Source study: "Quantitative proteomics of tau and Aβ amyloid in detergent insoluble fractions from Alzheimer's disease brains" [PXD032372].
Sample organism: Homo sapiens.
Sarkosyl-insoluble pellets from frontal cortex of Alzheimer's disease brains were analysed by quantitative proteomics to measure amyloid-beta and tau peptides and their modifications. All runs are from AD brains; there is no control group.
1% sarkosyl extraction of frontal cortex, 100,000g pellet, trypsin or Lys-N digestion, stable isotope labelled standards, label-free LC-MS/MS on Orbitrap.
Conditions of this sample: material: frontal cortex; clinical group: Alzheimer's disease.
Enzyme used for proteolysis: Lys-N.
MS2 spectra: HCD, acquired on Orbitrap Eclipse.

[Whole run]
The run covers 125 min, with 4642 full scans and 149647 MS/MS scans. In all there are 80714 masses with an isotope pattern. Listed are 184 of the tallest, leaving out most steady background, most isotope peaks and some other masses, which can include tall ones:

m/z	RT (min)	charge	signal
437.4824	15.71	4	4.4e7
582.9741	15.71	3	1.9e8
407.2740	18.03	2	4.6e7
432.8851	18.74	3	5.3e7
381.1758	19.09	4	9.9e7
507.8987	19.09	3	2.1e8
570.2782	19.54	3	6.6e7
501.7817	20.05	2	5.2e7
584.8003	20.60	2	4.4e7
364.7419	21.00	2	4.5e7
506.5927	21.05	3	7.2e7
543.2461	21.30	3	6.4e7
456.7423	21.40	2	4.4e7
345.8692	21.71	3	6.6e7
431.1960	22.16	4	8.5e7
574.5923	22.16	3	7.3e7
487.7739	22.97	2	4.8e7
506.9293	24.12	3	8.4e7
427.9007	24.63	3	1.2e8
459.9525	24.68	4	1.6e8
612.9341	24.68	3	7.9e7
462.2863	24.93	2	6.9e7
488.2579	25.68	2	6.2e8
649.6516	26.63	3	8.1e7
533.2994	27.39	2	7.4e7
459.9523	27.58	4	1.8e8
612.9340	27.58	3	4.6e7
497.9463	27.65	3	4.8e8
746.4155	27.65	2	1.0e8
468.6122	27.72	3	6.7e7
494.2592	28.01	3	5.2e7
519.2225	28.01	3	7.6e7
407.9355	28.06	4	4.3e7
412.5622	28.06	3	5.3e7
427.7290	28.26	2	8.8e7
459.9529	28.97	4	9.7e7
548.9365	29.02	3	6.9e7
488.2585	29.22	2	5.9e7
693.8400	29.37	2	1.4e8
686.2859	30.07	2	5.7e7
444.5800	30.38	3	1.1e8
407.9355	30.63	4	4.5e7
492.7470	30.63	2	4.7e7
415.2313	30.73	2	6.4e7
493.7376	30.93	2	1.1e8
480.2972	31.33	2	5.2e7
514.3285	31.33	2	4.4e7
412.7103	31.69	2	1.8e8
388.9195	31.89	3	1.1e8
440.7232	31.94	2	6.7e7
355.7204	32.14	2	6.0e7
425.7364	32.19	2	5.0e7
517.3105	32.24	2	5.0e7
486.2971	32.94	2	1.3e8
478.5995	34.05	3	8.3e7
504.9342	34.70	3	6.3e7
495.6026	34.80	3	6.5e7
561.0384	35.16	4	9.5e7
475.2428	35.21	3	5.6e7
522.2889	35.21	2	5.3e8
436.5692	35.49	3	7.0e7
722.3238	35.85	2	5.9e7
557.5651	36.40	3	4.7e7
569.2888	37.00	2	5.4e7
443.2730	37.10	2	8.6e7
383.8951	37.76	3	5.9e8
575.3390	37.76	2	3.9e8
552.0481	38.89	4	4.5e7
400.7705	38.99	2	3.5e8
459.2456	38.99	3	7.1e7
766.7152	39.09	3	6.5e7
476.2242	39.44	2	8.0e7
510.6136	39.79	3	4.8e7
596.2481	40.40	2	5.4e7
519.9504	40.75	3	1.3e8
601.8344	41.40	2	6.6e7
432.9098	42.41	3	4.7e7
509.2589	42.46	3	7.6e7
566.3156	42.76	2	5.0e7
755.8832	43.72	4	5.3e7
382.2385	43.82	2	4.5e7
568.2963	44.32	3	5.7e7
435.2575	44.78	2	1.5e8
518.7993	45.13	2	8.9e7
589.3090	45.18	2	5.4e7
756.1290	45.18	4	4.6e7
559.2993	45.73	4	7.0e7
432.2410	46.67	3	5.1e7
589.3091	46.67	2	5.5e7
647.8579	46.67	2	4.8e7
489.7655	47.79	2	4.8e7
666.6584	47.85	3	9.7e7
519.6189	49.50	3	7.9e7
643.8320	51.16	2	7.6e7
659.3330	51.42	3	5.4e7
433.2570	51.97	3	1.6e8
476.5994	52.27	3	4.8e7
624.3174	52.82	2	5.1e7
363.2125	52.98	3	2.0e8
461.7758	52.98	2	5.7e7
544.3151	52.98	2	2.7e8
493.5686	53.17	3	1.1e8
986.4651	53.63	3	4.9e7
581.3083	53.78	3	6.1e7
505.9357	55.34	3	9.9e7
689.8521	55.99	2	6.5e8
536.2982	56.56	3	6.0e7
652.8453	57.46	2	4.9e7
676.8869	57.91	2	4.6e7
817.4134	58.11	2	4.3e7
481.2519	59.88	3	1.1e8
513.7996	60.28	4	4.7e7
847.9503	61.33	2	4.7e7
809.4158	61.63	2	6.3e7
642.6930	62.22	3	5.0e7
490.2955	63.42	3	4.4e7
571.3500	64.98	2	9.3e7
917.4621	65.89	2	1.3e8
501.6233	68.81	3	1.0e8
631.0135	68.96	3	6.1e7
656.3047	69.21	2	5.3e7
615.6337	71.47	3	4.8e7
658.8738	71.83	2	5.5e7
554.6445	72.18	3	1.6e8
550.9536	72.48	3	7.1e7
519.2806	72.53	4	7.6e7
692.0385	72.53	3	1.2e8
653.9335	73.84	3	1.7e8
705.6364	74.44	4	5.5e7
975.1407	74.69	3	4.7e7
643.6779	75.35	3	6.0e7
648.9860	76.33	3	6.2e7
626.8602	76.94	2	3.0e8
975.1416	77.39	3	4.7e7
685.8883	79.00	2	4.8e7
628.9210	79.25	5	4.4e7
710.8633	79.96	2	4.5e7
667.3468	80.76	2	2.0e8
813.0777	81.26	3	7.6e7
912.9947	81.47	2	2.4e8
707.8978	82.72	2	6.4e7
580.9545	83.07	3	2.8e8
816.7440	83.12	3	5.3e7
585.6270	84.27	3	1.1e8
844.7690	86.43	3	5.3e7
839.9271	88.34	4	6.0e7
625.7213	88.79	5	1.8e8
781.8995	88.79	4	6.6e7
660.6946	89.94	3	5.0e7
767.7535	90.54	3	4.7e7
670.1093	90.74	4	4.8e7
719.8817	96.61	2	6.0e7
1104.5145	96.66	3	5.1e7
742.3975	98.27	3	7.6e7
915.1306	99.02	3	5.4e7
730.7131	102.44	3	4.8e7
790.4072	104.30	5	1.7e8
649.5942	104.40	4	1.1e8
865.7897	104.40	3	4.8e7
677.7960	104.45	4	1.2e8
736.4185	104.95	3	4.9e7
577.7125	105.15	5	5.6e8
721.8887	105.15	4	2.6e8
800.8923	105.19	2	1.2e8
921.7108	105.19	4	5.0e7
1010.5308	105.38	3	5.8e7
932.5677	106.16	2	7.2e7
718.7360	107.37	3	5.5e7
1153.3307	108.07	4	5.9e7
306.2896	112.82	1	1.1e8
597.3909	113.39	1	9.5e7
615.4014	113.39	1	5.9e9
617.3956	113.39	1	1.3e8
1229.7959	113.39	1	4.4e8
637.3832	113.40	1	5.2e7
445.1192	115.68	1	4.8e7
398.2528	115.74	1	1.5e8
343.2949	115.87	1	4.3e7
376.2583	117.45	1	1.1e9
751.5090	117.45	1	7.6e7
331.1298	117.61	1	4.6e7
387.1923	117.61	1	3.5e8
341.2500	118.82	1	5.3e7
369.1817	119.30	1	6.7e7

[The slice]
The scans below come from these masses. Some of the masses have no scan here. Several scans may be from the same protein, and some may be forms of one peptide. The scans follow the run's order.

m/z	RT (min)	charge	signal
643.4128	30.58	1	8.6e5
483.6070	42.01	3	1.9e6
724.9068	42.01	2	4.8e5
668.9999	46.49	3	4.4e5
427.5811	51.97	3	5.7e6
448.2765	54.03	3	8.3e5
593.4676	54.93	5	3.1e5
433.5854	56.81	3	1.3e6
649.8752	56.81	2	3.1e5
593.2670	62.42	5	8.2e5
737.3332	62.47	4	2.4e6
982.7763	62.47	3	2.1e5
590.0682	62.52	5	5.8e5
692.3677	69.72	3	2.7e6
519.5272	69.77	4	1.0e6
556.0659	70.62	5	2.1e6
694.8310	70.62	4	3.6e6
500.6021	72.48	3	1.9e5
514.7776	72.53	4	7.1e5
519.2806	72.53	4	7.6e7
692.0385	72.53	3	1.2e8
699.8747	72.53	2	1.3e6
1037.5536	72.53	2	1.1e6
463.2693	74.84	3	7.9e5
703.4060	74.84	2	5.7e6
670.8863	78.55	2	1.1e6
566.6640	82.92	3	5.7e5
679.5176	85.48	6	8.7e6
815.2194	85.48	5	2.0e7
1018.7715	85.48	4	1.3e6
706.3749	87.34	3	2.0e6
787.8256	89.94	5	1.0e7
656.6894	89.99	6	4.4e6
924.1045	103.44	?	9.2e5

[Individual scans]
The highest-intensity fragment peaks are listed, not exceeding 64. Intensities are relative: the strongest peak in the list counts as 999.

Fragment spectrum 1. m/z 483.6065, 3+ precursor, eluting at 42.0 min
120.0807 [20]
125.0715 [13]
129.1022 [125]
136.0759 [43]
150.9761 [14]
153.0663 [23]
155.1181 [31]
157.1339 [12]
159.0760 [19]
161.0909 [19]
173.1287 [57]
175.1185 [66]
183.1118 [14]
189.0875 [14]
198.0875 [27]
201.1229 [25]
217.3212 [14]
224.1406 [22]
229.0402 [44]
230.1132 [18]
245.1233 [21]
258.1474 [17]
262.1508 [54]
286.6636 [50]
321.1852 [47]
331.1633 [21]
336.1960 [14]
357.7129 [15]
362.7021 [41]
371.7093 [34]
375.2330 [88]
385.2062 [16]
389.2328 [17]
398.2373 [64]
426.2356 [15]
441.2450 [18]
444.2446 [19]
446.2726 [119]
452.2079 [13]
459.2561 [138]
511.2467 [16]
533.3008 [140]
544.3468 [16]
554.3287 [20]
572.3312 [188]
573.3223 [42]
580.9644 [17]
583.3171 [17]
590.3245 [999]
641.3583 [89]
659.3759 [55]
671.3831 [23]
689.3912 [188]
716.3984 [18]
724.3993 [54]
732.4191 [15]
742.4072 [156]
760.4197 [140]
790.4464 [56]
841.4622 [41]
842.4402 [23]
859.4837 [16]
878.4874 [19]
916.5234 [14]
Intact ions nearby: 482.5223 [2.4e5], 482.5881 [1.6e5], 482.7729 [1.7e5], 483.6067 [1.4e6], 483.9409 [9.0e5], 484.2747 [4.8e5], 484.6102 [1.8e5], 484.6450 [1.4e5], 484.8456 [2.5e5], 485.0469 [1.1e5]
Interpretation: KTSAALSTVGSAISR
Assignment confidence: near certain
Close rivals: none close
From: Tumor protein D54 (TPD52L2, O43399)
Annotated peaks:
m/z 590.3245: y6
m/z 689.3912: y7
m/z 572.3312: b6
m/z 742.4072: b8-18
m/z 533.3008: y5
m/z 760.4197: b8
m/z 459.2561: b5
m/z 446.2726: y4
m/z 641.3583: b7-18
m/z 375.2330: y3
m/z 175.1185: y1
m/z 173.1287: LS-28 internal
m/z 790.4464: y8
m/z 659.3759: b7
m/z 262.1508: y2
m/z 286.6636: y6-18^2
m/z 321.1852: b7-18^2
m/z 841.4622: b9-18
m/z 371.7093: b8-18^2
m/z 201.1229: LS internal
m/z 671.3831: y7-18
m/z 245.1233: y2-17
m/z 331.1633: TSAA internal
m/z 554.3287: b6-18
m/z 159.0760: SA internal
m/z 161.0909: TS-28 internal
m/z 441.2450: b5-18
m/z 230.1132: SAA internal
m/z 258.1474: y5-18^2
m/z 544.3468: a6
m/z 859.4837: b9
m/z 732.4191: a8
m/z 336.1960: y7-18^2
m/z 916.5234: b10
m/z 189.0875: TS internal
m/z 183.1118: LS-18 internal

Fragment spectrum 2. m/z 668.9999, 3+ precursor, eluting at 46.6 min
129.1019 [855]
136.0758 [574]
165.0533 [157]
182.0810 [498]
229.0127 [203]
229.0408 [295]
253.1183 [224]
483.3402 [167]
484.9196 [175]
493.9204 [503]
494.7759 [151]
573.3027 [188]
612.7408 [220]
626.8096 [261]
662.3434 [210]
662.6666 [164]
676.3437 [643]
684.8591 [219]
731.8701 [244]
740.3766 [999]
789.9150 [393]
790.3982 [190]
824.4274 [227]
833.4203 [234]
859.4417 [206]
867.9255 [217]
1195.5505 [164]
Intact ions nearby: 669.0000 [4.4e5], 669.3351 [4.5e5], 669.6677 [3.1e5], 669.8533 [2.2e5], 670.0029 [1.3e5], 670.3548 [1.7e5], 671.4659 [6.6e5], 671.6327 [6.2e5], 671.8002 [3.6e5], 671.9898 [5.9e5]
Interpretation: KQNLSRSWHDVQVSSAY
Assignment confidence: very likely
Close rivals: none close
From: Tumor protein D54 (TPD52L2, O43399)
Annotated peaks:
m/z 740.3766: b12^2
m/z 676.3437: b11^2
m/z 136.0758: immonium Y
m/z 182.0810: y1
m/z 789.9150: b13^2
m/z 626.8096: b10^2
m/z 731.8701: b12-17^2
m/z 833.4203: b14^2
m/z 824.4274: b14-18^2
m/z 253.1183: y2
m/z 867.9255: b15-18^2

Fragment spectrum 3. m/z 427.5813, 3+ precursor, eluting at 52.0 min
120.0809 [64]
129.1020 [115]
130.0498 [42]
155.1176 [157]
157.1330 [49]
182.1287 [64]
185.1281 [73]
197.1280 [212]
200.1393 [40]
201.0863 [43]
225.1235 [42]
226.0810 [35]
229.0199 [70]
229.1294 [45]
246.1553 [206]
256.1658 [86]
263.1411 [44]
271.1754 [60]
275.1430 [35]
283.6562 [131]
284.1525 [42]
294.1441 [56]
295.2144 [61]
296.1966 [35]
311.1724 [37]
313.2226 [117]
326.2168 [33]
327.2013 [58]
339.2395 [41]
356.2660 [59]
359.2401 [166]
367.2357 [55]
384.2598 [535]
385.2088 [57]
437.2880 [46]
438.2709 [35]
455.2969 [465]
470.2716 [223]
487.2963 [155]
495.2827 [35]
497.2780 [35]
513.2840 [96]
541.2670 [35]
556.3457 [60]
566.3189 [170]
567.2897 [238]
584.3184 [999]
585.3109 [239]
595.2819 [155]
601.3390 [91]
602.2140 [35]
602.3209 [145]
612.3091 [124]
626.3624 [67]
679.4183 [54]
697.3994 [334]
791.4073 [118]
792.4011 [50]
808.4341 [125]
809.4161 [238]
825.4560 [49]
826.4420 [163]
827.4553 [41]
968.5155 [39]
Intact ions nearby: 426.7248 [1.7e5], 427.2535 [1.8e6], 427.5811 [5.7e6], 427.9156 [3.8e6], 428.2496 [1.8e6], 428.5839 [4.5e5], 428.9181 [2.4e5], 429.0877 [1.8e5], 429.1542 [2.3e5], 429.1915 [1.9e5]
Interpretation: no confident match

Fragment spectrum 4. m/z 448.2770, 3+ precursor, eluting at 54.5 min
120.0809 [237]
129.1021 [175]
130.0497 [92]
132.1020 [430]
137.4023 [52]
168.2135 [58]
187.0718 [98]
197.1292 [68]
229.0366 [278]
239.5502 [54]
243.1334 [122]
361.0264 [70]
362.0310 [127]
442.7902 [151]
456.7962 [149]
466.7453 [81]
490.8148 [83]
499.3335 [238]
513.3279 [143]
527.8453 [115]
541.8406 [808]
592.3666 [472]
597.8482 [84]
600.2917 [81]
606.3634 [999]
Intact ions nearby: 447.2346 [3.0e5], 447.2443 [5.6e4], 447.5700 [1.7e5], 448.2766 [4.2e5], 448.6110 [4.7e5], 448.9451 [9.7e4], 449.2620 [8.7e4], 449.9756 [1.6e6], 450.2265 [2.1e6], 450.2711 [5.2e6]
Interpretation: KRRLGLSTLGEL
Assignment confidence: very likely
Close rivals: none close
From: Tumor protein D54 (TPD52L2, O43399)
Annotated peaks:
m/z 606.3634: b11^2
m/z 541.8406: b10^2
m/z 132.1020: y1
m/z 456.7962: b8^2
m/z 513.3279: b9^2
m/z 243.1334: y2-18
m/z 187.0718: GE internal
m/z 597.8482: b11-17^2

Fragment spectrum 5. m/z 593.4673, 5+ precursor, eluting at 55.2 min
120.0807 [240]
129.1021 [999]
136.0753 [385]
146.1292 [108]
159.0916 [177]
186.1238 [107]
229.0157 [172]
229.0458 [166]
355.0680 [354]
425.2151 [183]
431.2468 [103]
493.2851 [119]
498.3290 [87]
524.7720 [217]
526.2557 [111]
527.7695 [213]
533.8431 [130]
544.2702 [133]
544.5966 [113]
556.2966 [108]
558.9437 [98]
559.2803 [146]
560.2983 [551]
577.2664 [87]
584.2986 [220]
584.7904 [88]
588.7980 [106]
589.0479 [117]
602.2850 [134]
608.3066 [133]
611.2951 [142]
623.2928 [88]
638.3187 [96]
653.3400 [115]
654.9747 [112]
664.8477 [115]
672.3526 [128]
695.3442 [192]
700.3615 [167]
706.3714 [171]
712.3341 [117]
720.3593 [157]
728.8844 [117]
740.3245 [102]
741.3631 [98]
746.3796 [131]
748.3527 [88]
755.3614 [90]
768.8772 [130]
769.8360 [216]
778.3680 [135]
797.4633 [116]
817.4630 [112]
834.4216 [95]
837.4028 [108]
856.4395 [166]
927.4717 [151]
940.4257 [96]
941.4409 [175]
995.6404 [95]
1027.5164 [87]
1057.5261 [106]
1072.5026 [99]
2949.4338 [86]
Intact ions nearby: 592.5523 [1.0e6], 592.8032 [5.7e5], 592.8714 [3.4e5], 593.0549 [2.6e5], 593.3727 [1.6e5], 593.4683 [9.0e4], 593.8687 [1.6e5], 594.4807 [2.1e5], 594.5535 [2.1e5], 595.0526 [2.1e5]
Interpretation: KEIRTQYEAMASSNM[+15.9949]HEAEEWYRS at M+1
Assignment confidence: likely
Close rivals: KEIRTQYEAM[+15.9949]ASSNMHEAEEWYRS at M+1 (long shot)
The fragments leave the site open.
From: Glial fibrillary acidic protein (GFAP, P14136)
Annotated peaks for the leading candidate:
m/z 560.2983: b9^2
m/z 136.0753: immonium Y
m/z 524.7720: b8^2
m/z 425.2151: y3
m/z 159.0916: immonium W
m/z 611.2951: y4
m/z 740.3245: y5
m/z 940.4257: y7
m/z 748.3527: b13^2

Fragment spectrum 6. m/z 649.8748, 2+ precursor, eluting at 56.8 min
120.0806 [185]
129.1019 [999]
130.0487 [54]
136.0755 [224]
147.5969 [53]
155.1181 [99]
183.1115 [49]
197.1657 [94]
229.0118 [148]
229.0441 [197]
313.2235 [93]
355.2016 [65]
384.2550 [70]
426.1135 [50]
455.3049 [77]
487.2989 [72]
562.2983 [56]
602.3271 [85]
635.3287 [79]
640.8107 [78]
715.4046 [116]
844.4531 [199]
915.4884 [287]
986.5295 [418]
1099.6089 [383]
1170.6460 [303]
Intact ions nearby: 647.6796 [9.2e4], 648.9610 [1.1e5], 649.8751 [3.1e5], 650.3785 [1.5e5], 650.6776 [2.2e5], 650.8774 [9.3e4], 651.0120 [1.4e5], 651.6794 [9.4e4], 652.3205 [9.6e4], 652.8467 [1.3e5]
Interpretation: KALAAELN[+0.9840]QLRA
Assignment confidence: very likely
Close rivals: none close
From: Glial fibrillary acidic protein (GFAP, P14136)
Annotated peaks:
m/z 986.5295: y9
m/z 1099.6089: y10
m/z 1170.6460: y11
m/z 915.4884: y8
m/z 844.4531: y7
m/z 715.4046: y6
m/z 313.2235: b3
m/z 602.3271: y5
m/z 487.2989: y4
m/z 183.1115: b2-17

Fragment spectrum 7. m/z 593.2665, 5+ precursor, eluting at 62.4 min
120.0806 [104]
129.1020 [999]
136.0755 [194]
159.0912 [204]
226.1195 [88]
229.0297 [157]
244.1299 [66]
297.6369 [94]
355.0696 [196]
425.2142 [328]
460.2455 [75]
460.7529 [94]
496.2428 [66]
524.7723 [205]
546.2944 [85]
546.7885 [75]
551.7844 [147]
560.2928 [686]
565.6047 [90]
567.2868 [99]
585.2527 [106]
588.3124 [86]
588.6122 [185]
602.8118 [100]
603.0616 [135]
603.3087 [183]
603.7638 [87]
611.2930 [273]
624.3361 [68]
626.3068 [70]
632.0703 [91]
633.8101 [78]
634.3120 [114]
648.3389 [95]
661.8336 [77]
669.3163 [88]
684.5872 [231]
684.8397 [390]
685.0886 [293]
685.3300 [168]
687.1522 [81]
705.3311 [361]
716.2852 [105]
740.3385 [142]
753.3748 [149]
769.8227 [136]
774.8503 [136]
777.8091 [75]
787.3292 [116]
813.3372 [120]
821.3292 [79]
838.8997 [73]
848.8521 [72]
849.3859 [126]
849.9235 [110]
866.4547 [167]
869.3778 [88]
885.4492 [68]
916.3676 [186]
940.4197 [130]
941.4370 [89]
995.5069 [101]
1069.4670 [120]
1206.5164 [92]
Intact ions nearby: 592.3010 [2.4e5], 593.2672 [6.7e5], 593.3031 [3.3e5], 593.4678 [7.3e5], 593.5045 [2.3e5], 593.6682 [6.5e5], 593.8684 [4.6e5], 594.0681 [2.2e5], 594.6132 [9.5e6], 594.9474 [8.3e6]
Interpretation: KEIRTQYEAM[+15.9949]ASSNMHEAEEWYRS
Assignment confidence: near certain
Close rivals: none close
From: Glial fibrillary acidic protein (GFAP, P14136)
Annotated peaks:
m/z 560.2928: b9^2
m/z 425.2142: y3
m/z 611.2930: y4
m/z 524.7723: b8^2
m/z 159.0912: immonium W
m/z 136.0755: immonium Y
m/z 551.7844: b9-17^2
m/z 740.3385: y5
m/z 769.8227: y12^2
m/z 940.4197: y7
m/z 1069.4670: y8
m/z 813.3372: y13^2
m/z 634.3120: b10^2 M+1
m/z 297.6369: y4-17^2
m/z 1206.5164: y9
m/z 869.3778: y6
m/z 603.7638: y9^2
m/z 633.8101: b10^2
m/z 460.2455: b7^2
m/z 848.8521: y14^2

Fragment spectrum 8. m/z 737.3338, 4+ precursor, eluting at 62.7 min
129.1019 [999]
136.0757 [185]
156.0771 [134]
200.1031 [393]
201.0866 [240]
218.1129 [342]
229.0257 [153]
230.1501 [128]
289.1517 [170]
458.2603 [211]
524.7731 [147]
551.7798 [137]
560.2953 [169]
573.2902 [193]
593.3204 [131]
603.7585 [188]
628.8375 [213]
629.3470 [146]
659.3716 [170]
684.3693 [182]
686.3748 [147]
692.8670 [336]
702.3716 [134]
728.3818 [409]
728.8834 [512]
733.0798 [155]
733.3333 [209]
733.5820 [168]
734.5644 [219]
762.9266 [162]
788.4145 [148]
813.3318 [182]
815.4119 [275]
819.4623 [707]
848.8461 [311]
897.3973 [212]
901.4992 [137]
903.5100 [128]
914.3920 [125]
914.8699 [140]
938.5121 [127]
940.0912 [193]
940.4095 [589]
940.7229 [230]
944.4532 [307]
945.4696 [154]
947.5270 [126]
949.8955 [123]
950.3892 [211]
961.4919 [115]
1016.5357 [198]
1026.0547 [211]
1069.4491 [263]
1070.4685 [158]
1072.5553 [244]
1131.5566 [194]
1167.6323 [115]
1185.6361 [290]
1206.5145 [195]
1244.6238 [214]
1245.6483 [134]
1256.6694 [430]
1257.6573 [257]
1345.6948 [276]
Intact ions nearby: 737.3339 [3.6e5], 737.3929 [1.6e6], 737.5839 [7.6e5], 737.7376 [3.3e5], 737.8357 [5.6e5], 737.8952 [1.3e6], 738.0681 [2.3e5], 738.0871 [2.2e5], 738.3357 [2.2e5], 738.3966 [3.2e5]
Relative to scan 7, the neutral mass is about 15.99 Da lighter. Recurring here: scan 7's b8^2, b9^2, y7, y8, y9, y9^2, y13^2 and y14^2.
Interpretation: KEIRTQYEAMASSNMHEAEEWYRS
Assignment confidence: very likely
Close rivals: none close
From: Glial fibrillary acidic protein (GFAP, P14136)
Annotated peaks:
m/z 940.4095: y7
m/z 848.8461: y14^2
m/z 1069.4491: y8
m/z 950.3892: y16^2 M+1
m/z 733.3333: precursor-17^4 M+1
m/z 1206.5145: y9
m/z 940.0912: y23^3
m/z 603.7585: y9^2
m/z 136.0757: immonium Y
m/z 813.3318: y13^2
m/z 560.2953: b9^2
m/z 733.5820: precursor-17^4 M+2
m/z 733.0798: precursor-17^4
m/z 524.7731: b8^2
m/z 551.7798: b9-17^2
m/z 901.4992: b7-18
m/z 230.1501: a2
m/z 914.3920: y15^2
m/z 949.8955: y16^2

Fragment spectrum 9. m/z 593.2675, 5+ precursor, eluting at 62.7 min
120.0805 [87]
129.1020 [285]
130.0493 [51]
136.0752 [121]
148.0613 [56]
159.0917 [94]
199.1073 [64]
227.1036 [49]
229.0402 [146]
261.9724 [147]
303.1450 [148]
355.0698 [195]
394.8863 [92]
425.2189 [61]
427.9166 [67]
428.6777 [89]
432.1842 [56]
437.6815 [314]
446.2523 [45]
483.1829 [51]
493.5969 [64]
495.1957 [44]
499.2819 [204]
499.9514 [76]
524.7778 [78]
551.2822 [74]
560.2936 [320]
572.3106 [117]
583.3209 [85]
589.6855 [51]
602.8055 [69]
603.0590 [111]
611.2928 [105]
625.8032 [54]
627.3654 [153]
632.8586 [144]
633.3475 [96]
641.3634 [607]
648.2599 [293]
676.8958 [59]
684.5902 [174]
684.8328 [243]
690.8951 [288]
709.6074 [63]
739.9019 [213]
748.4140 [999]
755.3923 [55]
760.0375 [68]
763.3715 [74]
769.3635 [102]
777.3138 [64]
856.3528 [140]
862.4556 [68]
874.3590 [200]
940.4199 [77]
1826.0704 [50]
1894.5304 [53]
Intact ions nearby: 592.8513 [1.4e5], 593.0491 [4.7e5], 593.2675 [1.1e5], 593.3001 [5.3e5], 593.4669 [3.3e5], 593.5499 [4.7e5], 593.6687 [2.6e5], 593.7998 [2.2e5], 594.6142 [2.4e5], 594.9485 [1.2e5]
The same precursor as scan 7 and at about the same time. A modification may sit on another residue here, which would move the fragments between the two sites. The peaks in common include that scan's b8^2, b9^2, y3, y4 and y7.
Interpretation: KEIRTQYEAMASSNM[+15.9949]HEAEEWYRS
Assignment confidence: toss-up
Close rivals: KEIRTQYEAM[+15.9949]ASSNMHEAEEWYRS (long shot)
The fragments leave the site open.
From: Glial fibrillary acidic protein (GFAP, P14136)
Annotated peaks for the leading candidate:
m/z 560.2936: b9^2
m/z 136.0752: immonium Y
m/z 611.2928: y4
m/z 159.0917: immonium W
m/z 524.7778: b8^2
m/z 940.4199: y7
m/z 551.2822: b9-18^2
m/z 425.2189: y3
m/z 625.8032: b10^2

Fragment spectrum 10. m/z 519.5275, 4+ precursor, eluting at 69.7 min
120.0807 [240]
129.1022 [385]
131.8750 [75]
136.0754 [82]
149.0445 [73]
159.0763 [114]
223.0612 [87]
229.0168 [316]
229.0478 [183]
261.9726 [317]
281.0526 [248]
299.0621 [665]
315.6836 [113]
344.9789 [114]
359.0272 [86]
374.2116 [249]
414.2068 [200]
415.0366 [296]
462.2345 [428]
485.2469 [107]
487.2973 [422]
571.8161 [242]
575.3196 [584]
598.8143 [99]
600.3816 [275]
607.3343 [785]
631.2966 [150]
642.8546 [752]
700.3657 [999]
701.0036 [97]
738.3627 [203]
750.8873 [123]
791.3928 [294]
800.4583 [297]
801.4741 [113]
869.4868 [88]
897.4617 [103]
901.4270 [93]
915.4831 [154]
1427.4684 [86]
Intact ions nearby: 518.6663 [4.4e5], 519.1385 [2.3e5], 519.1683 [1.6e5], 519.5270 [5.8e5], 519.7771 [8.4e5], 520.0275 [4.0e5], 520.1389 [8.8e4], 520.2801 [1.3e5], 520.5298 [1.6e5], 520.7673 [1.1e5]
Interpretation: KFADLTDAAARN[+0.9840]AELLRQA
Assignment confidence: near certain
Close rivals: none close
From: Glial fibrillary acidic protein (GFAP, P14136)
Annotated peaks:
m/z 700.3657: y13^2
m/z 607.3343: y11^2
m/z 642.8546: y12^2
m/z 575.3196: b5
m/z 462.2345: b4
m/z 487.2973: y4
m/z 800.4583: y7
m/z 791.3928: b7
m/z 600.3816: y5
m/z 374.2116: y3
m/z 571.8161: y10^2
m/z 120.0807: immonium F
m/z 738.3627: b14^2
m/z 414.2068: AARN[+0.9840] internal
m/z 915.4831: y8
m/z 750.8873: y14^2
m/z 598.8143: y11-17^2

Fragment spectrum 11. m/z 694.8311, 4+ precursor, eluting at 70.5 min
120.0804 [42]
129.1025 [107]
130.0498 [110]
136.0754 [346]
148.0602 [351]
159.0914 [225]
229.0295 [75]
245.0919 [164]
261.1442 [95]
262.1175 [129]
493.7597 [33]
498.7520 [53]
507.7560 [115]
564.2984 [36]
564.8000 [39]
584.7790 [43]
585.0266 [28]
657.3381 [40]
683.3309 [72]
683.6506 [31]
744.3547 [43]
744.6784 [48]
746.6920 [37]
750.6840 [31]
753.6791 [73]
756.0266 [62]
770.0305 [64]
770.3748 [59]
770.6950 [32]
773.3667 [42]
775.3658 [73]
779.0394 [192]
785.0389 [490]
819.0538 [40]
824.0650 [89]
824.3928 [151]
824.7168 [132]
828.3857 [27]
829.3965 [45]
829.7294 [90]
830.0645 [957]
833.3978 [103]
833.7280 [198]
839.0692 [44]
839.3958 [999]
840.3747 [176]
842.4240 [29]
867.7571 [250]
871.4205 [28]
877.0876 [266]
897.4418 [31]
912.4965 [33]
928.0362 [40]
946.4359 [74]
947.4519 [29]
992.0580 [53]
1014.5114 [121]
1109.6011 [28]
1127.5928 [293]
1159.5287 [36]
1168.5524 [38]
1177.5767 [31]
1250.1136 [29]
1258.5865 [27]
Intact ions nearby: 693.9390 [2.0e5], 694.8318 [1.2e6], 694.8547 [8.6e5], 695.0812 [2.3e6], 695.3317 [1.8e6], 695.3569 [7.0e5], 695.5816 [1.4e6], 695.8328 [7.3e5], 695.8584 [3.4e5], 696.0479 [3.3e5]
Interpretation: KETRASERAEMMELNDRFASYIE
Assignment confidence: very likely
Close rivals: none close
From: Glial fibrillary acidic protein (GFAP, P14136)
Annotated peaks:
m/z 839.3958: b21^3
m/z 785.0389: b20^3
m/z 148.0602: y1
m/z 136.0754: immonium Y
m/z 877.0876: b22^3
m/z 130.0498: y1-18
m/z 261.1442: y2
m/z 946.4359: b16^2
m/z 775.3658: b13^2
m/z 683.3309: b17^3
m/z 756.0266: b19^3
m/z 120.0804: immonium F
m/z 1168.5524: b20-17^2
m/z 1258.5865: b21^2

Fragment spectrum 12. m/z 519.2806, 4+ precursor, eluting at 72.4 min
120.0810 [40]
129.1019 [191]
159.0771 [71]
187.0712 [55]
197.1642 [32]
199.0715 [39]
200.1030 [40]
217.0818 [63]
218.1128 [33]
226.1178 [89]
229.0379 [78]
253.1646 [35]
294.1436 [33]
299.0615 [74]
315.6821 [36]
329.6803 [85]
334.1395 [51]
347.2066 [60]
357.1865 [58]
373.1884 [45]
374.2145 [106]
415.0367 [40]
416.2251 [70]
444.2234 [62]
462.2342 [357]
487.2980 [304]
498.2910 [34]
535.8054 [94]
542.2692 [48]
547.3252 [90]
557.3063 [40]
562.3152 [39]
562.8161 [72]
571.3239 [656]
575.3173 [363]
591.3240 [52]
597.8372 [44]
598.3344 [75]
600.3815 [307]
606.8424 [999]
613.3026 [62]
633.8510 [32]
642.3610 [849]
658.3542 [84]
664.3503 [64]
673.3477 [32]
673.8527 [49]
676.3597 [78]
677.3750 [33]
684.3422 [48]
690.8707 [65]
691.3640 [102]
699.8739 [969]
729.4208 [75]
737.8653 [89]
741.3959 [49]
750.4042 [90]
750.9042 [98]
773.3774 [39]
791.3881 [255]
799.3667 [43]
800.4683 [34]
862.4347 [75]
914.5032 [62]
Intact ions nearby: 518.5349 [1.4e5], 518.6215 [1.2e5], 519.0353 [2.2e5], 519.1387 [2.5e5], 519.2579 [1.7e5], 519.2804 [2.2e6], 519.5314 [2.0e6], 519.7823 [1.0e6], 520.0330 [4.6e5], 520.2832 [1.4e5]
Compared with scan 10, the neutral mass is about 0.99 Da lighter. The peaks in common include scan 10's b4, b5, b7, y3, y4, y5 and y7. Shifted by that mass, divided by the ion's charge: that scan's b14^2 to 737.8653, y8 to 914.5032, y10^2 to 571.3239, y11^2 to 606.8424, y12^2 to 642.3610.
Interpretation: KFADLTDAAARNAELLRQA
Assignment confidence: near certain
Close rivals: none close
From: Glial fibrillary acidic protein (GFAP, P14136)
Annotated peaks:
m/z 606.8424: y11^2
m/z 699.8739: y13^2
m/z 642.3610: y12^2
m/z 571.3239: y10^2
m/z 575.3173: b5
m/z 462.2342: b4
m/z 600.3815: y5
m/z 487.2980: y4
m/z 791.3881: b7
m/z 374.2145: y3
m/z 691.3640: y13-17^2
m/z 750.9042: y14^2 M+1
m/z 535.8054: y9^2
m/z 750.4042: y14^2
m/z 547.3252: a5
m/z 737.8653: b14^2
m/z 329.6803: b6-18^2
m/z 658.3542: b6-18
m/z 676.3597: b6
m/z 598.3344: y11-17^2
m/z 729.4208: y6
m/z 862.4347: b8
m/z 562.8161: y10-17^2
m/z 159.0771: AD-28 internal
m/z 690.8707: y13-18^2
m/z 217.0818: TD internal
m/z 444.2234: b4-18
m/z 914.5032: y8
m/z 347.2066: b3
m/z 357.1865: y3-17
m/z 187.0712: AD internal
m/z 334.1395: FAD internal
m/z 673.8527: b13^2 M+1
m/z 741.3959: y14-18^2
m/z 597.8372: y11-18^2
m/z 200.1030: y2-18
m/z 120.0810: immonium F
m/z 557.3063: b5-18
m/z 773.3774: b7-18
m/z 562.3152: y10-18^2
m/z 199.0715: TD-18 internal
m/z 800.4683: y7
m/z 218.1128: y2
m/z 673.3477: b13^2
m/z 633.8510: y12-17^2

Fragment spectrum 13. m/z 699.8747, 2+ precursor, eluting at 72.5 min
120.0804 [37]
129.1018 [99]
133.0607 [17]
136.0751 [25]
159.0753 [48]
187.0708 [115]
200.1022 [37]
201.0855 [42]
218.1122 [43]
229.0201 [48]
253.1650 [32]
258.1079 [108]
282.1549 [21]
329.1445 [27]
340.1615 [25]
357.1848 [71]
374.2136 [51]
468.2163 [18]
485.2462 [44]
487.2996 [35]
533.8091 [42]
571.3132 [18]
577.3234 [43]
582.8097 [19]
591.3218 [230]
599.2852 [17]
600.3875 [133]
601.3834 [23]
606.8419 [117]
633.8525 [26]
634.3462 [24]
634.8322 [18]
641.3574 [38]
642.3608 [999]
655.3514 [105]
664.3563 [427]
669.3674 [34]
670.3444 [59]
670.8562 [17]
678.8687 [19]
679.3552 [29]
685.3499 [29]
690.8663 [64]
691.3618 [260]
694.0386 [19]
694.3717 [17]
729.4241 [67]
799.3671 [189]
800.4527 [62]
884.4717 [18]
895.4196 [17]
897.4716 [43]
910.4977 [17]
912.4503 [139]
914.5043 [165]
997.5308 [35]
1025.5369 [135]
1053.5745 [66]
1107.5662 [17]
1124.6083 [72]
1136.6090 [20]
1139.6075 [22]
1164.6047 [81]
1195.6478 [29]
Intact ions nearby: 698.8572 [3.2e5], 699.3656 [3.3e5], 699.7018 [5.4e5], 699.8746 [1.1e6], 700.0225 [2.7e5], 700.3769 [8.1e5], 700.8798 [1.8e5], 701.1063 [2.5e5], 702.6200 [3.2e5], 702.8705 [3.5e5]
Against scan 12, the neutral mass is about 675.36 Da lighter. The two peak together, so the shorter may have broken off the longer in the ion source. Recurring here: that scan's y2, y3, y4, y6, y7, y8, y11^2 and y12^2. Moved by the same mass: that scan's b8 to 187.0708 (b2 here).
Interpretation: DAAARNAELLRQA
Assignment confidence: near certain
Close rivals: none close
From: Glial fibrillary acidic protein (GFAP, P14136)
Annotated peaks:
m/z 642.3608: y12^2
m/z 691.3618: precursor-17^2
m/z 591.3218: b11^2
m/z 799.3671: b8
m/z 914.5043: y8
m/z 912.4503: b9
m/z 1025.5369: b10
m/z 606.8419: y11^2
m/z 187.0708: b2
m/z 258.1079: b3
m/z 655.3514: b12^2
m/z 1164.6047: b11-17
m/z 1124.6083: y10-17
m/z 357.1848: y3-17
m/z 729.4241: y6
m/z 1053.5745: y9-17
m/z 690.8663: precursor-18^2
m/z 800.4527: y7
m/z 374.2136: y3
m/z 159.0753: a2
m/z 485.2462: b5
m/z 897.4716: y8-17
m/z 218.1122: y2
m/z 201.0855: y2-17
m/z 200.1022: y2-18
m/z 487.2996: y4
m/z 1195.6478: y11-17
m/z 329.1445: b4
m/z 633.8525: y12-17^2
m/z 582.8097: b11-17^2
m/z 468.2163: b5-17
m/z 599.2852: b6
m/z 895.4196: b9-17

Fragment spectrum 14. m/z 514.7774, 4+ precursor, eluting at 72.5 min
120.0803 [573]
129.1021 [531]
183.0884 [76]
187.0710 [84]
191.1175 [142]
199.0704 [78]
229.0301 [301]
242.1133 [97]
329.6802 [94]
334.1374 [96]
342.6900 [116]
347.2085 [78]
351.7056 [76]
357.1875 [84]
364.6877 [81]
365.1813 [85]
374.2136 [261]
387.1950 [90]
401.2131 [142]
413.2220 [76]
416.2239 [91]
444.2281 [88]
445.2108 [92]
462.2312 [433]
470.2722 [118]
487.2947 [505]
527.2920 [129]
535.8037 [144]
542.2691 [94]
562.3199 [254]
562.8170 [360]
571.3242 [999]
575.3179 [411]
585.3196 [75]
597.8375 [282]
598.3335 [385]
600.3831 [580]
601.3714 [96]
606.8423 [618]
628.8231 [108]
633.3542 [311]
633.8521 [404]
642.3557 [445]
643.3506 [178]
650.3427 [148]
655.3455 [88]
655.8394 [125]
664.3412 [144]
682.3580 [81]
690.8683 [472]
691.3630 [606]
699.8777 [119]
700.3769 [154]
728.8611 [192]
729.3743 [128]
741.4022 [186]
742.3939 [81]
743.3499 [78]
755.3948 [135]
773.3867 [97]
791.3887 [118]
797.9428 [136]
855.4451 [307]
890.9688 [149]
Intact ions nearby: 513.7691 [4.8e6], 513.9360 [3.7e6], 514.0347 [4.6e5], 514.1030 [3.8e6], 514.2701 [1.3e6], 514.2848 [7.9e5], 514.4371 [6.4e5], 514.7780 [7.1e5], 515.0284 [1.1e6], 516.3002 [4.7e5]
Interpretation: KFADLTD[-18.0106]AAARNAELLRQA
Assignment confidence: toss-up
Close rivals: KFADLT[-18.0106]DAAARNAELLRQA (long shot)
The fragments leave the site open.
From: Glial fibrillary acidic protein (GFAP, P14136), if the peptide is right
Annotated peaks for the leading candidate:
m/z 571.3242: y10^2
m/z 606.8423: y11^2
m/z 600.3831: y5
m/z 120.0803: immonium F
m/z 487.2947: y4
m/z 690.8683: y13^2
m/z 642.3557: y12^2
m/z 462.2312: b4
m/z 575.3179: b5
m/z 633.8521: y12-17^2
m/z 598.3335: y11-17^2
m/z 562.8170: y10-17^2
m/z 633.3542: y12-18^2
m/z 855.4451: y16^2
m/z 597.8375: y11-18^2
m/z 374.2136: y3
m/z 562.3199: y10-18^2
m/z 728.8611: b14^2
m/z 741.4022: y14^2
m/z 890.9688: y17^2
m/z 535.8037: y9^2
m/z 664.3412: b13^2
m/z 797.9428: y15^2
m/z 527.2920: y9-17^2
m/z 470.2722: y4-17
m/z 628.8231: b12^2
m/z 773.3867: b7
m/z 334.1374: FAD internal
m/z 329.6802: b6-18^2
m/z 445.2108: b4-17
m/z 387.1950: b7^2
m/z 444.2281: b4-18
m/z 187.0710: AD internal
m/z 357.1875: y3-17
m/z 682.3580: y13-17^2
m/z 347.2085: b3
m/z 199.0704: TD[-18.0106] internal
m/z 413.2220: AARN internal

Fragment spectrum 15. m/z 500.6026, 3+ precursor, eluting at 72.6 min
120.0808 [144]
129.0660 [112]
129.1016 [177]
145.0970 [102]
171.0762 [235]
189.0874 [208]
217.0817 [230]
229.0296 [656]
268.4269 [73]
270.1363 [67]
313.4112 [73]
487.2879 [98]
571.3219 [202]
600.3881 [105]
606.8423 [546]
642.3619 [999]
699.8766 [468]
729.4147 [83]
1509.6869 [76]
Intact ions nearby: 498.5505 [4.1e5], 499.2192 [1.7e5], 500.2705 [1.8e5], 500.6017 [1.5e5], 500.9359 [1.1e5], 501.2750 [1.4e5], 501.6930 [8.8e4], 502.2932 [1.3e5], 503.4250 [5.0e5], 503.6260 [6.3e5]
Against scan 12, the neutral mass is about 574.31 Da lighter. Recurring here: that scan's y5, y10^2, y11^2, y12^2 and y13^2. Shifted by that mass: scan 12's b7 to 217.0817 (b2 here).
Interpretation: TDAAARNAELLRQA
Assignment confidence: very likely
Close rivals: none close
From: Glial fibrillary acidic protein (GFAP, P14136)
Annotated peaks:
m/z 642.3619: y12^2
m/z 606.8423: y11^2
m/z 699.8766: y13^2
m/z 217.0817: b2
m/z 189.0874: a2
m/z 571.3219: y10^2
m/z 600.3881: y5

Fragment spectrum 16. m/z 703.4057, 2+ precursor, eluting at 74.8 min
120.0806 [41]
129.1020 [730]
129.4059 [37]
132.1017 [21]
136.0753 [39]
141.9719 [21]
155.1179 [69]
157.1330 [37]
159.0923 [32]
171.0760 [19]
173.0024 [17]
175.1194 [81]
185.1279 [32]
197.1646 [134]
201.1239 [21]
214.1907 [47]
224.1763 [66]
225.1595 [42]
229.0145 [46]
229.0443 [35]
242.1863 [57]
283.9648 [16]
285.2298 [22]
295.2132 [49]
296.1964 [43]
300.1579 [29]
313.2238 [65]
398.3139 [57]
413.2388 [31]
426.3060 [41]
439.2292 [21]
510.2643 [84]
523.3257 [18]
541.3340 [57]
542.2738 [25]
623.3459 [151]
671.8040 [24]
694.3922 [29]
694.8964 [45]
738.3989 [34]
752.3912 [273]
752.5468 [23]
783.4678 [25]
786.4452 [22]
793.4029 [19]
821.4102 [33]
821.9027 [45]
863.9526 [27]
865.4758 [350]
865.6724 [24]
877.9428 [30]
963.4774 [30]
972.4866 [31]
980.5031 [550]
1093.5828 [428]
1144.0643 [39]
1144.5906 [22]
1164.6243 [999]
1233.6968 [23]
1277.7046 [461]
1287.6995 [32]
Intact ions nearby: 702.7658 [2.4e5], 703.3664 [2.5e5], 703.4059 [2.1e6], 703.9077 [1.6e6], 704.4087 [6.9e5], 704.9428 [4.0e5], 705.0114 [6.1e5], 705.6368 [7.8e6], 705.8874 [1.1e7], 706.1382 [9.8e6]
Interpretation: KLALDIEIATYR
Assignment confidence: toss-up
Close rivals: KLALDLEIATYR (toss-up)
I/L variants: identical fragment masses.
From: Glial fibrillary acidic protein (GFAP, P14136) (or a close relative)
Annotated peaks for the leading candidate:
m/z 1164.6243: y10
m/z 980.5031: y8
m/z 1277.7046: y11
m/z 1093.5828: y9
m/z 865.4758: y7
m/z 752.3912: y6
m/z 623.3459: y5
m/z 510.2643: y4
m/z 175.1194: y1
m/z 224.1763: b2-18
m/z 313.2238: b3
m/z 398.3139: a4
m/z 242.1863: b2
m/z 541.3340: b5
m/z 295.2132: b3-18
m/z 214.1907: a2
m/z 694.8964: precursor-17^2
m/z 296.1964: b3-17
m/z 225.1595: b2-17
m/z 426.3060: b4
m/z 136.0753: immonium Y
m/z 157.1330: LA-28 internal
m/z 185.1279: LA internal
m/z 413.2388: LALD internal
m/z 963.4774: y8-17
m/z 694.3922: precursor-18^2
m/z 783.4678: b7
m/z 285.2298: a3
m/z 439.2292: y3
m/z 523.3257: b5-18

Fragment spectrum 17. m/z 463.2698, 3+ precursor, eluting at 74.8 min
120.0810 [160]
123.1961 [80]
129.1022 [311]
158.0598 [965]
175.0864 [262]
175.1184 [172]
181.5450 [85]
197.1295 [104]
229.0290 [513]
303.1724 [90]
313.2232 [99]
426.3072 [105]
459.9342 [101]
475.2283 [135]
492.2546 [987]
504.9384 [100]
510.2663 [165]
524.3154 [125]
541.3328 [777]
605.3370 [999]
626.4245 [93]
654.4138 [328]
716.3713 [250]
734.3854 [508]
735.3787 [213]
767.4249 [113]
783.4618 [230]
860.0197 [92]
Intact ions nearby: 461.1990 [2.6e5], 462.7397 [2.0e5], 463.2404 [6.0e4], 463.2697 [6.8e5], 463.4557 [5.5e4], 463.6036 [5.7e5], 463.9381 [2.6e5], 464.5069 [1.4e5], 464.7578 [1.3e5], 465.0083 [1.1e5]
Interpretation: KLALDIEIAT[-18.0106]YR
Assignment confidence: likely
Close rivals: KLALDLEIAT[-18.0106]YR (long shot)
I/L variants: identical fragment masses.
From: Glial fibrillary acidic protein (GFAP, P14136) (or a close relative)
Annotated peaks for the leading candidate:
m/z 605.3370: y5
m/z 492.2546: y4
m/z 541.3328: b5
m/z 734.3854: y6
m/z 654.4138: b6
m/z 716.3713: y6-18
m/z 783.4618: b7
m/z 175.1184: y1
m/z 475.2283: y4-17
m/z 426.3072: b4
m/z 313.2232: b3
m/z 626.4245: a6
m/z 303.1724: y5^2

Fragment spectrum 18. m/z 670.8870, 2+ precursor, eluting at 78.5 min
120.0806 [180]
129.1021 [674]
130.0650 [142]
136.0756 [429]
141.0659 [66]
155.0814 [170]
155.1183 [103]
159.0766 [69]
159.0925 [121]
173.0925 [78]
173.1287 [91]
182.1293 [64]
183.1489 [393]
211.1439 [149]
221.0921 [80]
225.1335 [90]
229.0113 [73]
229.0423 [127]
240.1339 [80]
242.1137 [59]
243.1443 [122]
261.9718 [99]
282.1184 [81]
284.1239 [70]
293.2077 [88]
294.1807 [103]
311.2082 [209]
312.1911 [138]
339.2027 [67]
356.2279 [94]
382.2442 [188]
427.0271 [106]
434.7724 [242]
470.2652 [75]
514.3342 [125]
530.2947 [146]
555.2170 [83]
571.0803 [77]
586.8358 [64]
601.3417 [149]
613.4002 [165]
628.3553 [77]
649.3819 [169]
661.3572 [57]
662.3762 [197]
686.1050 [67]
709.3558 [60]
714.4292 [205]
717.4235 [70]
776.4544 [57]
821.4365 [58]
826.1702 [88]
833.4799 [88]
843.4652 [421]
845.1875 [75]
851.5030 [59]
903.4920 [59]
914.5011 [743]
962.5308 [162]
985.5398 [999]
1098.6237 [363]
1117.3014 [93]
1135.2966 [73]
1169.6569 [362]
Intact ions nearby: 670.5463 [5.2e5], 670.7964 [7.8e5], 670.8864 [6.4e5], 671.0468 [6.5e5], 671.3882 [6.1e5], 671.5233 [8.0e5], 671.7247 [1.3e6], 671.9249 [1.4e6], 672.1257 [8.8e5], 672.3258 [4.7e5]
Interpretation: [+43.0058]-KALAAELNQLRA
Assignment confidence: very likely
Close rivals: none close
From: Glial fibrillary acidic protein (GFAP, P14136)
Annotated peaks:
m/z 985.5398: y9
m/z 914.5011: y8
m/z 843.4652: y7
m/z 1098.6237: y10
m/z 1169.6569: y11
m/z 714.4292: y6
m/z 662.3762: precursor-17^2
m/z 601.3417: y5
m/z 243.1443: b2
m/z 356.2279: b3
m/z 225.1335: b2-18
m/z 339.2027: b3-17

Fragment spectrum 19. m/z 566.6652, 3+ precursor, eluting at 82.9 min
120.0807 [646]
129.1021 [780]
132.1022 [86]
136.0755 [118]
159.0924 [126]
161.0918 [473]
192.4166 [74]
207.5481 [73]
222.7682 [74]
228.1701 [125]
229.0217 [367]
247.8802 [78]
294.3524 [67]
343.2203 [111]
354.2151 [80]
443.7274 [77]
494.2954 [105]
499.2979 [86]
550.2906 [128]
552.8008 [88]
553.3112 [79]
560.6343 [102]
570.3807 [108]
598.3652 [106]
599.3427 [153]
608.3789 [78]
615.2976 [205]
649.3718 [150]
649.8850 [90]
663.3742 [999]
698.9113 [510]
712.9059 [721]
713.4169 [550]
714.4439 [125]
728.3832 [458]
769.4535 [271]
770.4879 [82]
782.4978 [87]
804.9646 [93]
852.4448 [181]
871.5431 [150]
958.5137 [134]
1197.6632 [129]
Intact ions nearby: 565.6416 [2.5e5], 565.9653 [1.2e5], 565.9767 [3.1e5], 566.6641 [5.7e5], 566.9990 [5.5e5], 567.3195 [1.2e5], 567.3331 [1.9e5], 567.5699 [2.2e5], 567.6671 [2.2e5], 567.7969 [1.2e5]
Interpretation: KVEEEIVTLRQVLAA
Assignment confidence: near certain
Close rivals: none close
From: Tumor protein D54 (TPD52L2, O43399)
Annotated peaks:
m/z 663.3742: b11^2
m/z 712.9059: b12^2
m/z 161.0918: y2
m/z 728.3832: b6
m/z 769.4535: b13^2
m/z 615.2976: b5
m/z 599.3427: b10^2
m/z 871.5431: y8
m/z 1197.6632: b10
m/z 228.1701: b2
m/z 598.3652: y11-17^2
m/z 804.9646: b14^2
m/z 499.2979: TLRQ internal
m/z 770.4879: y7

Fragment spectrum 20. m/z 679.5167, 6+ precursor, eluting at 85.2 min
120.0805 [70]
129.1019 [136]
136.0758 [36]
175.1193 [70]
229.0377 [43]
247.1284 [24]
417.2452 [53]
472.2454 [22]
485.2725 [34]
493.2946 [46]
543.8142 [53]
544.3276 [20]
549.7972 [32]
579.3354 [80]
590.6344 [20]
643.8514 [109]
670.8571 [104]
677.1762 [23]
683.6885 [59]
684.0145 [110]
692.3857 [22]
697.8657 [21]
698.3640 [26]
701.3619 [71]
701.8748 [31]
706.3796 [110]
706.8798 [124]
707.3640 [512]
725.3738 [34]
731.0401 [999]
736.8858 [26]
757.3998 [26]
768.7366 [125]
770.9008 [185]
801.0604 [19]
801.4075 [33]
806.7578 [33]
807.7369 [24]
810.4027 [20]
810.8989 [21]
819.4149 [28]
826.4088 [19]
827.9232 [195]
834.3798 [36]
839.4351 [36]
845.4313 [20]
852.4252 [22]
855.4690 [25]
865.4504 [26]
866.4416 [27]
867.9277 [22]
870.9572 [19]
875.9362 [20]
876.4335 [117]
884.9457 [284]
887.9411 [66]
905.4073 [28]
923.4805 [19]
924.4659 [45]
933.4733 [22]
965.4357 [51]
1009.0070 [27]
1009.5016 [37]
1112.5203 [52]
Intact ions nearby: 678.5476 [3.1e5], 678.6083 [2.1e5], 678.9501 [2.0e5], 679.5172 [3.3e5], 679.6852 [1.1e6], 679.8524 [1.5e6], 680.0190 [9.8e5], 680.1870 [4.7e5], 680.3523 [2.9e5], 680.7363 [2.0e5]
Interpretation: KLQDETNLRLEAENNLAAYRQEADEATLARLDLER
Assignment confidence: near certain
Close rivals: none close
From: Glial fibrillary acidic protein (GFAP, P14136)
Annotated peaks:
m/z 731.0401: y19^3
m/z 707.3640: y18^3
m/z 884.9457: b15^2
m/z 827.9232: b14^2
m/z 770.9008: b13^2
m/z 768.7366: y20^3
m/z 706.8798: b12^2 M+1
m/z 876.4335: b15-17^2
m/z 706.3796: b12^2
m/z 643.8514: y11^2
m/z 670.8571: b11^2
m/z 579.3354: y10^2
m/z 701.3619: y12^2
m/z 175.1193: y1
m/z 683.6885: y17^3
m/z 417.2452: y3
m/z 543.8142: y9^2
m/z 493.2946: y8^2
m/z 924.4659: b8-18
m/z 136.0758: immonium Y
m/z 485.2725: b4
m/z 801.4075: y14^2
m/z 806.7578: y21^3
m/z 549.7972: b9^2
m/z 819.4149: b14-17^2
m/z 865.4504: y15^2
m/z 698.3640: b12-17^2 M+1
m/z 736.8858: y13^2
m/z 855.4690: y7-17
m/z 697.8657: b12-17^2
m/z 875.9362: b15-18^2

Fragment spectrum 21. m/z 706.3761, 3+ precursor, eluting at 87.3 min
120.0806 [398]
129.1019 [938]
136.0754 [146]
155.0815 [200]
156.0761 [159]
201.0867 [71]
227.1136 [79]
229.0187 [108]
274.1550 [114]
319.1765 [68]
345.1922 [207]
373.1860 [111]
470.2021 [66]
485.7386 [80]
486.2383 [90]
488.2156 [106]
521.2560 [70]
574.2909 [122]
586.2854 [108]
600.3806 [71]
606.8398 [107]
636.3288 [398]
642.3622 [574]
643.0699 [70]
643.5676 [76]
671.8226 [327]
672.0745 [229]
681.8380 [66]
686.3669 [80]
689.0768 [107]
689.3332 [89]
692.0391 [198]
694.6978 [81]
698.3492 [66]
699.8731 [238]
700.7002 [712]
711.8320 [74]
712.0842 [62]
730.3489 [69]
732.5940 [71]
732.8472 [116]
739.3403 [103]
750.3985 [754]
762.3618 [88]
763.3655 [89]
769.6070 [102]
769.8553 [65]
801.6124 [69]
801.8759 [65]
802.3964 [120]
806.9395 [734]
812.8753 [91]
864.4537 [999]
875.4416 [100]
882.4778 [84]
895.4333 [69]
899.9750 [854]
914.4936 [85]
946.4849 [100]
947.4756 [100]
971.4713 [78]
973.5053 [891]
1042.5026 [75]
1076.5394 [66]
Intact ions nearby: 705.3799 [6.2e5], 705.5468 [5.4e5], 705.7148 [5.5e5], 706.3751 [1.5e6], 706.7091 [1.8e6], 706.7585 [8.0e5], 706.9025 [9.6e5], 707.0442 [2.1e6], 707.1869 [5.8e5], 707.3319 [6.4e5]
Compared with scan 12, the neutral mass is about 43.01 Da heavier. Shared peaks include scan 12's y5, y11^2, y12^2, y13^2 and y14^2.
Interpretation: [+43.0058]-KFADLTDAAARNAELLRQA
Assignment confidence: likely
Close rivals: K[+43.0058]FADLTDAAARNAELLRQA (long shot)
The fragments leave the site open.
From: Glial fibrillary acidic protein (GFAP, P14136)
Annotated peaks for the leading candidate:
m/z 864.4537: y16^2
m/z 973.5053: y18^2
m/z 899.9750: y17^2
m/z 750.3985: y14^2
m/z 806.9395: y15^2
m/z 700.7002: precursor-17^3
m/z 642.3622: y12^2
m/z 120.0806: immonium F
m/z 699.8731: y13^2
m/z 373.1860: b3-17
m/z 606.8398: y11^2
m/z 488.2156: b4-17
m/z 600.3806: y5
m/z 201.0867: y2-17
m/z 319.1765: b2

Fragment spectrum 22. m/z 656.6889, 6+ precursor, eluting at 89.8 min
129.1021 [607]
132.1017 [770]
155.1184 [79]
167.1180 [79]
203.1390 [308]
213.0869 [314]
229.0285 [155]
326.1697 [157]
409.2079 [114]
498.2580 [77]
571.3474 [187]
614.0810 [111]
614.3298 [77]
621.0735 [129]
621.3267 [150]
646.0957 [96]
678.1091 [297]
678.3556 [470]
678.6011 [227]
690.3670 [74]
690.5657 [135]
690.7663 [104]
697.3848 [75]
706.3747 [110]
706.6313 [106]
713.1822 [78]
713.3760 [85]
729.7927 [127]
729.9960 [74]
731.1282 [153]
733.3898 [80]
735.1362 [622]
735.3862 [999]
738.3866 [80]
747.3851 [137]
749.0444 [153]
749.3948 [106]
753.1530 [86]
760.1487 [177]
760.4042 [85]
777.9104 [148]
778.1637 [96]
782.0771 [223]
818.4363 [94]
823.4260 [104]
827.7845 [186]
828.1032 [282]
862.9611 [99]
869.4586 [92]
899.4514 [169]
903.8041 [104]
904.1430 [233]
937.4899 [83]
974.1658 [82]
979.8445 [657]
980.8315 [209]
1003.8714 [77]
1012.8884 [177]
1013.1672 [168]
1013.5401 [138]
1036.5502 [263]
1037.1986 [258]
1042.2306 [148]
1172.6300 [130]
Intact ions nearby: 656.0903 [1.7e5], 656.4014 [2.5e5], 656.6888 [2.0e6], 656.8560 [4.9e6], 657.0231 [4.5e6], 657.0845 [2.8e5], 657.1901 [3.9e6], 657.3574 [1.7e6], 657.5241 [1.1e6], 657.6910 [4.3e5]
Interpretation: KIHEEEVRELQEQLARQQVHVELDVAKPDLTAAL
Assignment confidence: toss-up
Close rivals: none close
From: Glial fibrillary acidic protein (GFAP, P14136), if the peptide is right
Annotated peaks:
m/z 132.1017: y1
m/z 979.8445: b24^3
m/z 203.1390: y2
m/z 1036.5502: b26^3
m/z 904.1430: b22^3 M+1
m/z 782.0771: b19^3
m/z 827.7845: b20^3
m/z 326.1697: PDL internal
m/z 1172.6300: b19^2
m/z 706.3747: b17^3
m/z 903.8041: b22^3
m/z 498.2580: PDLTA internal

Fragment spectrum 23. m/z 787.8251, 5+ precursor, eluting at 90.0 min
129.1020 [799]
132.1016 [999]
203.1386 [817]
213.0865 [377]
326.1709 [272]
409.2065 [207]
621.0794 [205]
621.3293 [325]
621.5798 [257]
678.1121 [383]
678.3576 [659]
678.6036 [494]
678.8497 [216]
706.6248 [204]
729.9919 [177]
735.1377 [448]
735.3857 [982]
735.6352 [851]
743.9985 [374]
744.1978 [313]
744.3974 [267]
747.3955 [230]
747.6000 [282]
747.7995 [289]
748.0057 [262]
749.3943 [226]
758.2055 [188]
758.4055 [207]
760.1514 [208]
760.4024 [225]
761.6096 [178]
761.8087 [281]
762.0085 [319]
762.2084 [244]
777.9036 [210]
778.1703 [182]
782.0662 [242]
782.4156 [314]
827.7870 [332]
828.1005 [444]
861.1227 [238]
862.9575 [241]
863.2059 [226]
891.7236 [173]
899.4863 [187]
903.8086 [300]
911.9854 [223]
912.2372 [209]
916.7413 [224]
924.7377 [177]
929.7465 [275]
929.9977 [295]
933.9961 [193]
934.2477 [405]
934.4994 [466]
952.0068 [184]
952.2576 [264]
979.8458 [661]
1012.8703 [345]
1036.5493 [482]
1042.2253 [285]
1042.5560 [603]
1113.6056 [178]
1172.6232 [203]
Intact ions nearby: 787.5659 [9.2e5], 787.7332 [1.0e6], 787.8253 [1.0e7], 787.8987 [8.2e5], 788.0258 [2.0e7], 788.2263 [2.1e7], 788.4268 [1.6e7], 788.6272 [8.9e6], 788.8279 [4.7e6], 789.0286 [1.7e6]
Interpretation: KIHEEEVRELQEQLARQQVHVELDVAKPDLTAAL
Assignment confidence: toss-up
Close rivals: none close
From: Glial fibrillary acidic protein (GFAP, P14136), if the peptide is right
Annotated peaks:
m/z 132.1016: y1
m/z 203.1386: y2
m/z 979.8458: b24^3
m/z 1036.5493: b26^3
m/z 1012.8703: b25^3
m/z 903.8086: b22^3
m/z 762.2084: y33^5
m/z 1172.6232: b19^2
m/z 1113.6056: y11

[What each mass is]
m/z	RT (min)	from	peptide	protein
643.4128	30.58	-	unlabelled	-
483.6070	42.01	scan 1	KTSAALSTVGSAISR	TPD52L2
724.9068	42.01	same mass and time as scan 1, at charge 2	KTSAALSTVGSAISR	TPD52L2
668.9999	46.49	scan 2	KQNLSRSWHDVQVSSAY	TPD52L2
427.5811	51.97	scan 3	unlabelled	-
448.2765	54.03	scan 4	KRRLGLSTLGEL	TPD52L2
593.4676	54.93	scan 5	KEIRTQYEAMASSNM[+15.9949]HEAEEWYRS at M+1 (site uncertain)	GFAP
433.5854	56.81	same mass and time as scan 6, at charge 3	KALAAELN[+0.9840]QLRA	GFAP
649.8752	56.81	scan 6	KALAAELN[+0.9840]QLRA	GFAP
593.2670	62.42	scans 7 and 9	KEIRTQYEAM[+15.9949]ASSNMHEAEEWYRS	GFAP
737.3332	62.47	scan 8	KEIRTQYEAMASSNMHEAEEWYRS	GFAP
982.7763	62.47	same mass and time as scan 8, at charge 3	KEIRTQYEAMASSNMHEAEEWYRS	GFAP
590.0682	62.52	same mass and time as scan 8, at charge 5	KEIRTQYEAMASSNMHEAEEWYRS	GFAP
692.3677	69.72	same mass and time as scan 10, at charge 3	KFADLTDAAARN[+0.9840]AELLRQA	GFAP
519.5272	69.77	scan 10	KFADLTDAAARN[+0.9840]AELLRQA	GFAP
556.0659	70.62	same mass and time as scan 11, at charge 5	KETRASERAEMMELNDRFASYIE	GFAP
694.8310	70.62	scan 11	KETRASERAEMMELNDRFASYIE	GFAP
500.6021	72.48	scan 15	TDAAARNAELLRQA	GFAP
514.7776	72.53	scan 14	KFADLTD[-18.0106]AAARNAELLRQA (only a guess)	GFAP, if the peptide is right
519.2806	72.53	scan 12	KFADLTDAAARNAELLRQA	GFAP
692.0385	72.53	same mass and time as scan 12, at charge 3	KFADLTDAAARNAELLRQA	GFAP
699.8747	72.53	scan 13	DAAARNAELLRQA	GFAP
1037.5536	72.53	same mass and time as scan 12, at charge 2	KFADLTDAAARNAELLRQA	GFAP
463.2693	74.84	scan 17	KLALDIEIAT[-18.0106]YR (I or L uncertain)	GFAP (or a close relative)
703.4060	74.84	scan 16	KLALDIEIATYR (I or L uncertain)	GFAP (or a close relative)
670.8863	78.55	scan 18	[+43.0058]-KALAAELNQLRA	GFAP
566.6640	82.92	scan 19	KVEEEIVTLRQVLAA	TPD52L2
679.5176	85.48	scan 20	KLQDETNLRLEAENNLAAYRQEADEATLARLDLER	GFAP
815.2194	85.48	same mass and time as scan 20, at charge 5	KLQDETNLRLEAENNLAAYRQEADEATLARLDLER	GFAP
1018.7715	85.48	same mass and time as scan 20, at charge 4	KLQDETNLRLEAENNLAAYRQEADEATLARLDLER	GFAP
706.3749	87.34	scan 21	[+43.0058]-KFADLTDAAARNAELLRQA (site uncertain)	GFAP
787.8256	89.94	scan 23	KIHEEEVRELQEQLARQQVHVELDVAKPDLTAAL (uncertain)	GFAP, if the peptide is right
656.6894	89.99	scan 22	KIHEEEVRELQEQLARQQVHVELDVAKPDLTAAL (uncertain)	GFAP, if the peptide is right
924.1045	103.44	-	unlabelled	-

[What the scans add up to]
- Scans 1, 2, 4 and 19: 4 peptides of Tumor protein D54 (TPD52L2, O43399). These scans cover residues 55-69, 78-106 and 139-153 of its 206 residues.
- Scans 5, 6, 7, 8, 9, 10, 11, 12, 13, 15, 16, 17, 18, 20 and 21: 8 peptides of Glial fibrillary acidic protein (GFAP, P14136). These scans cover residues 63-85, 95-106, 154-188, 236-278 and 356-367 of its 432 residues. 1 of the peptides could also come from a close relative. Scans 14, 22 and 23 may belong here too.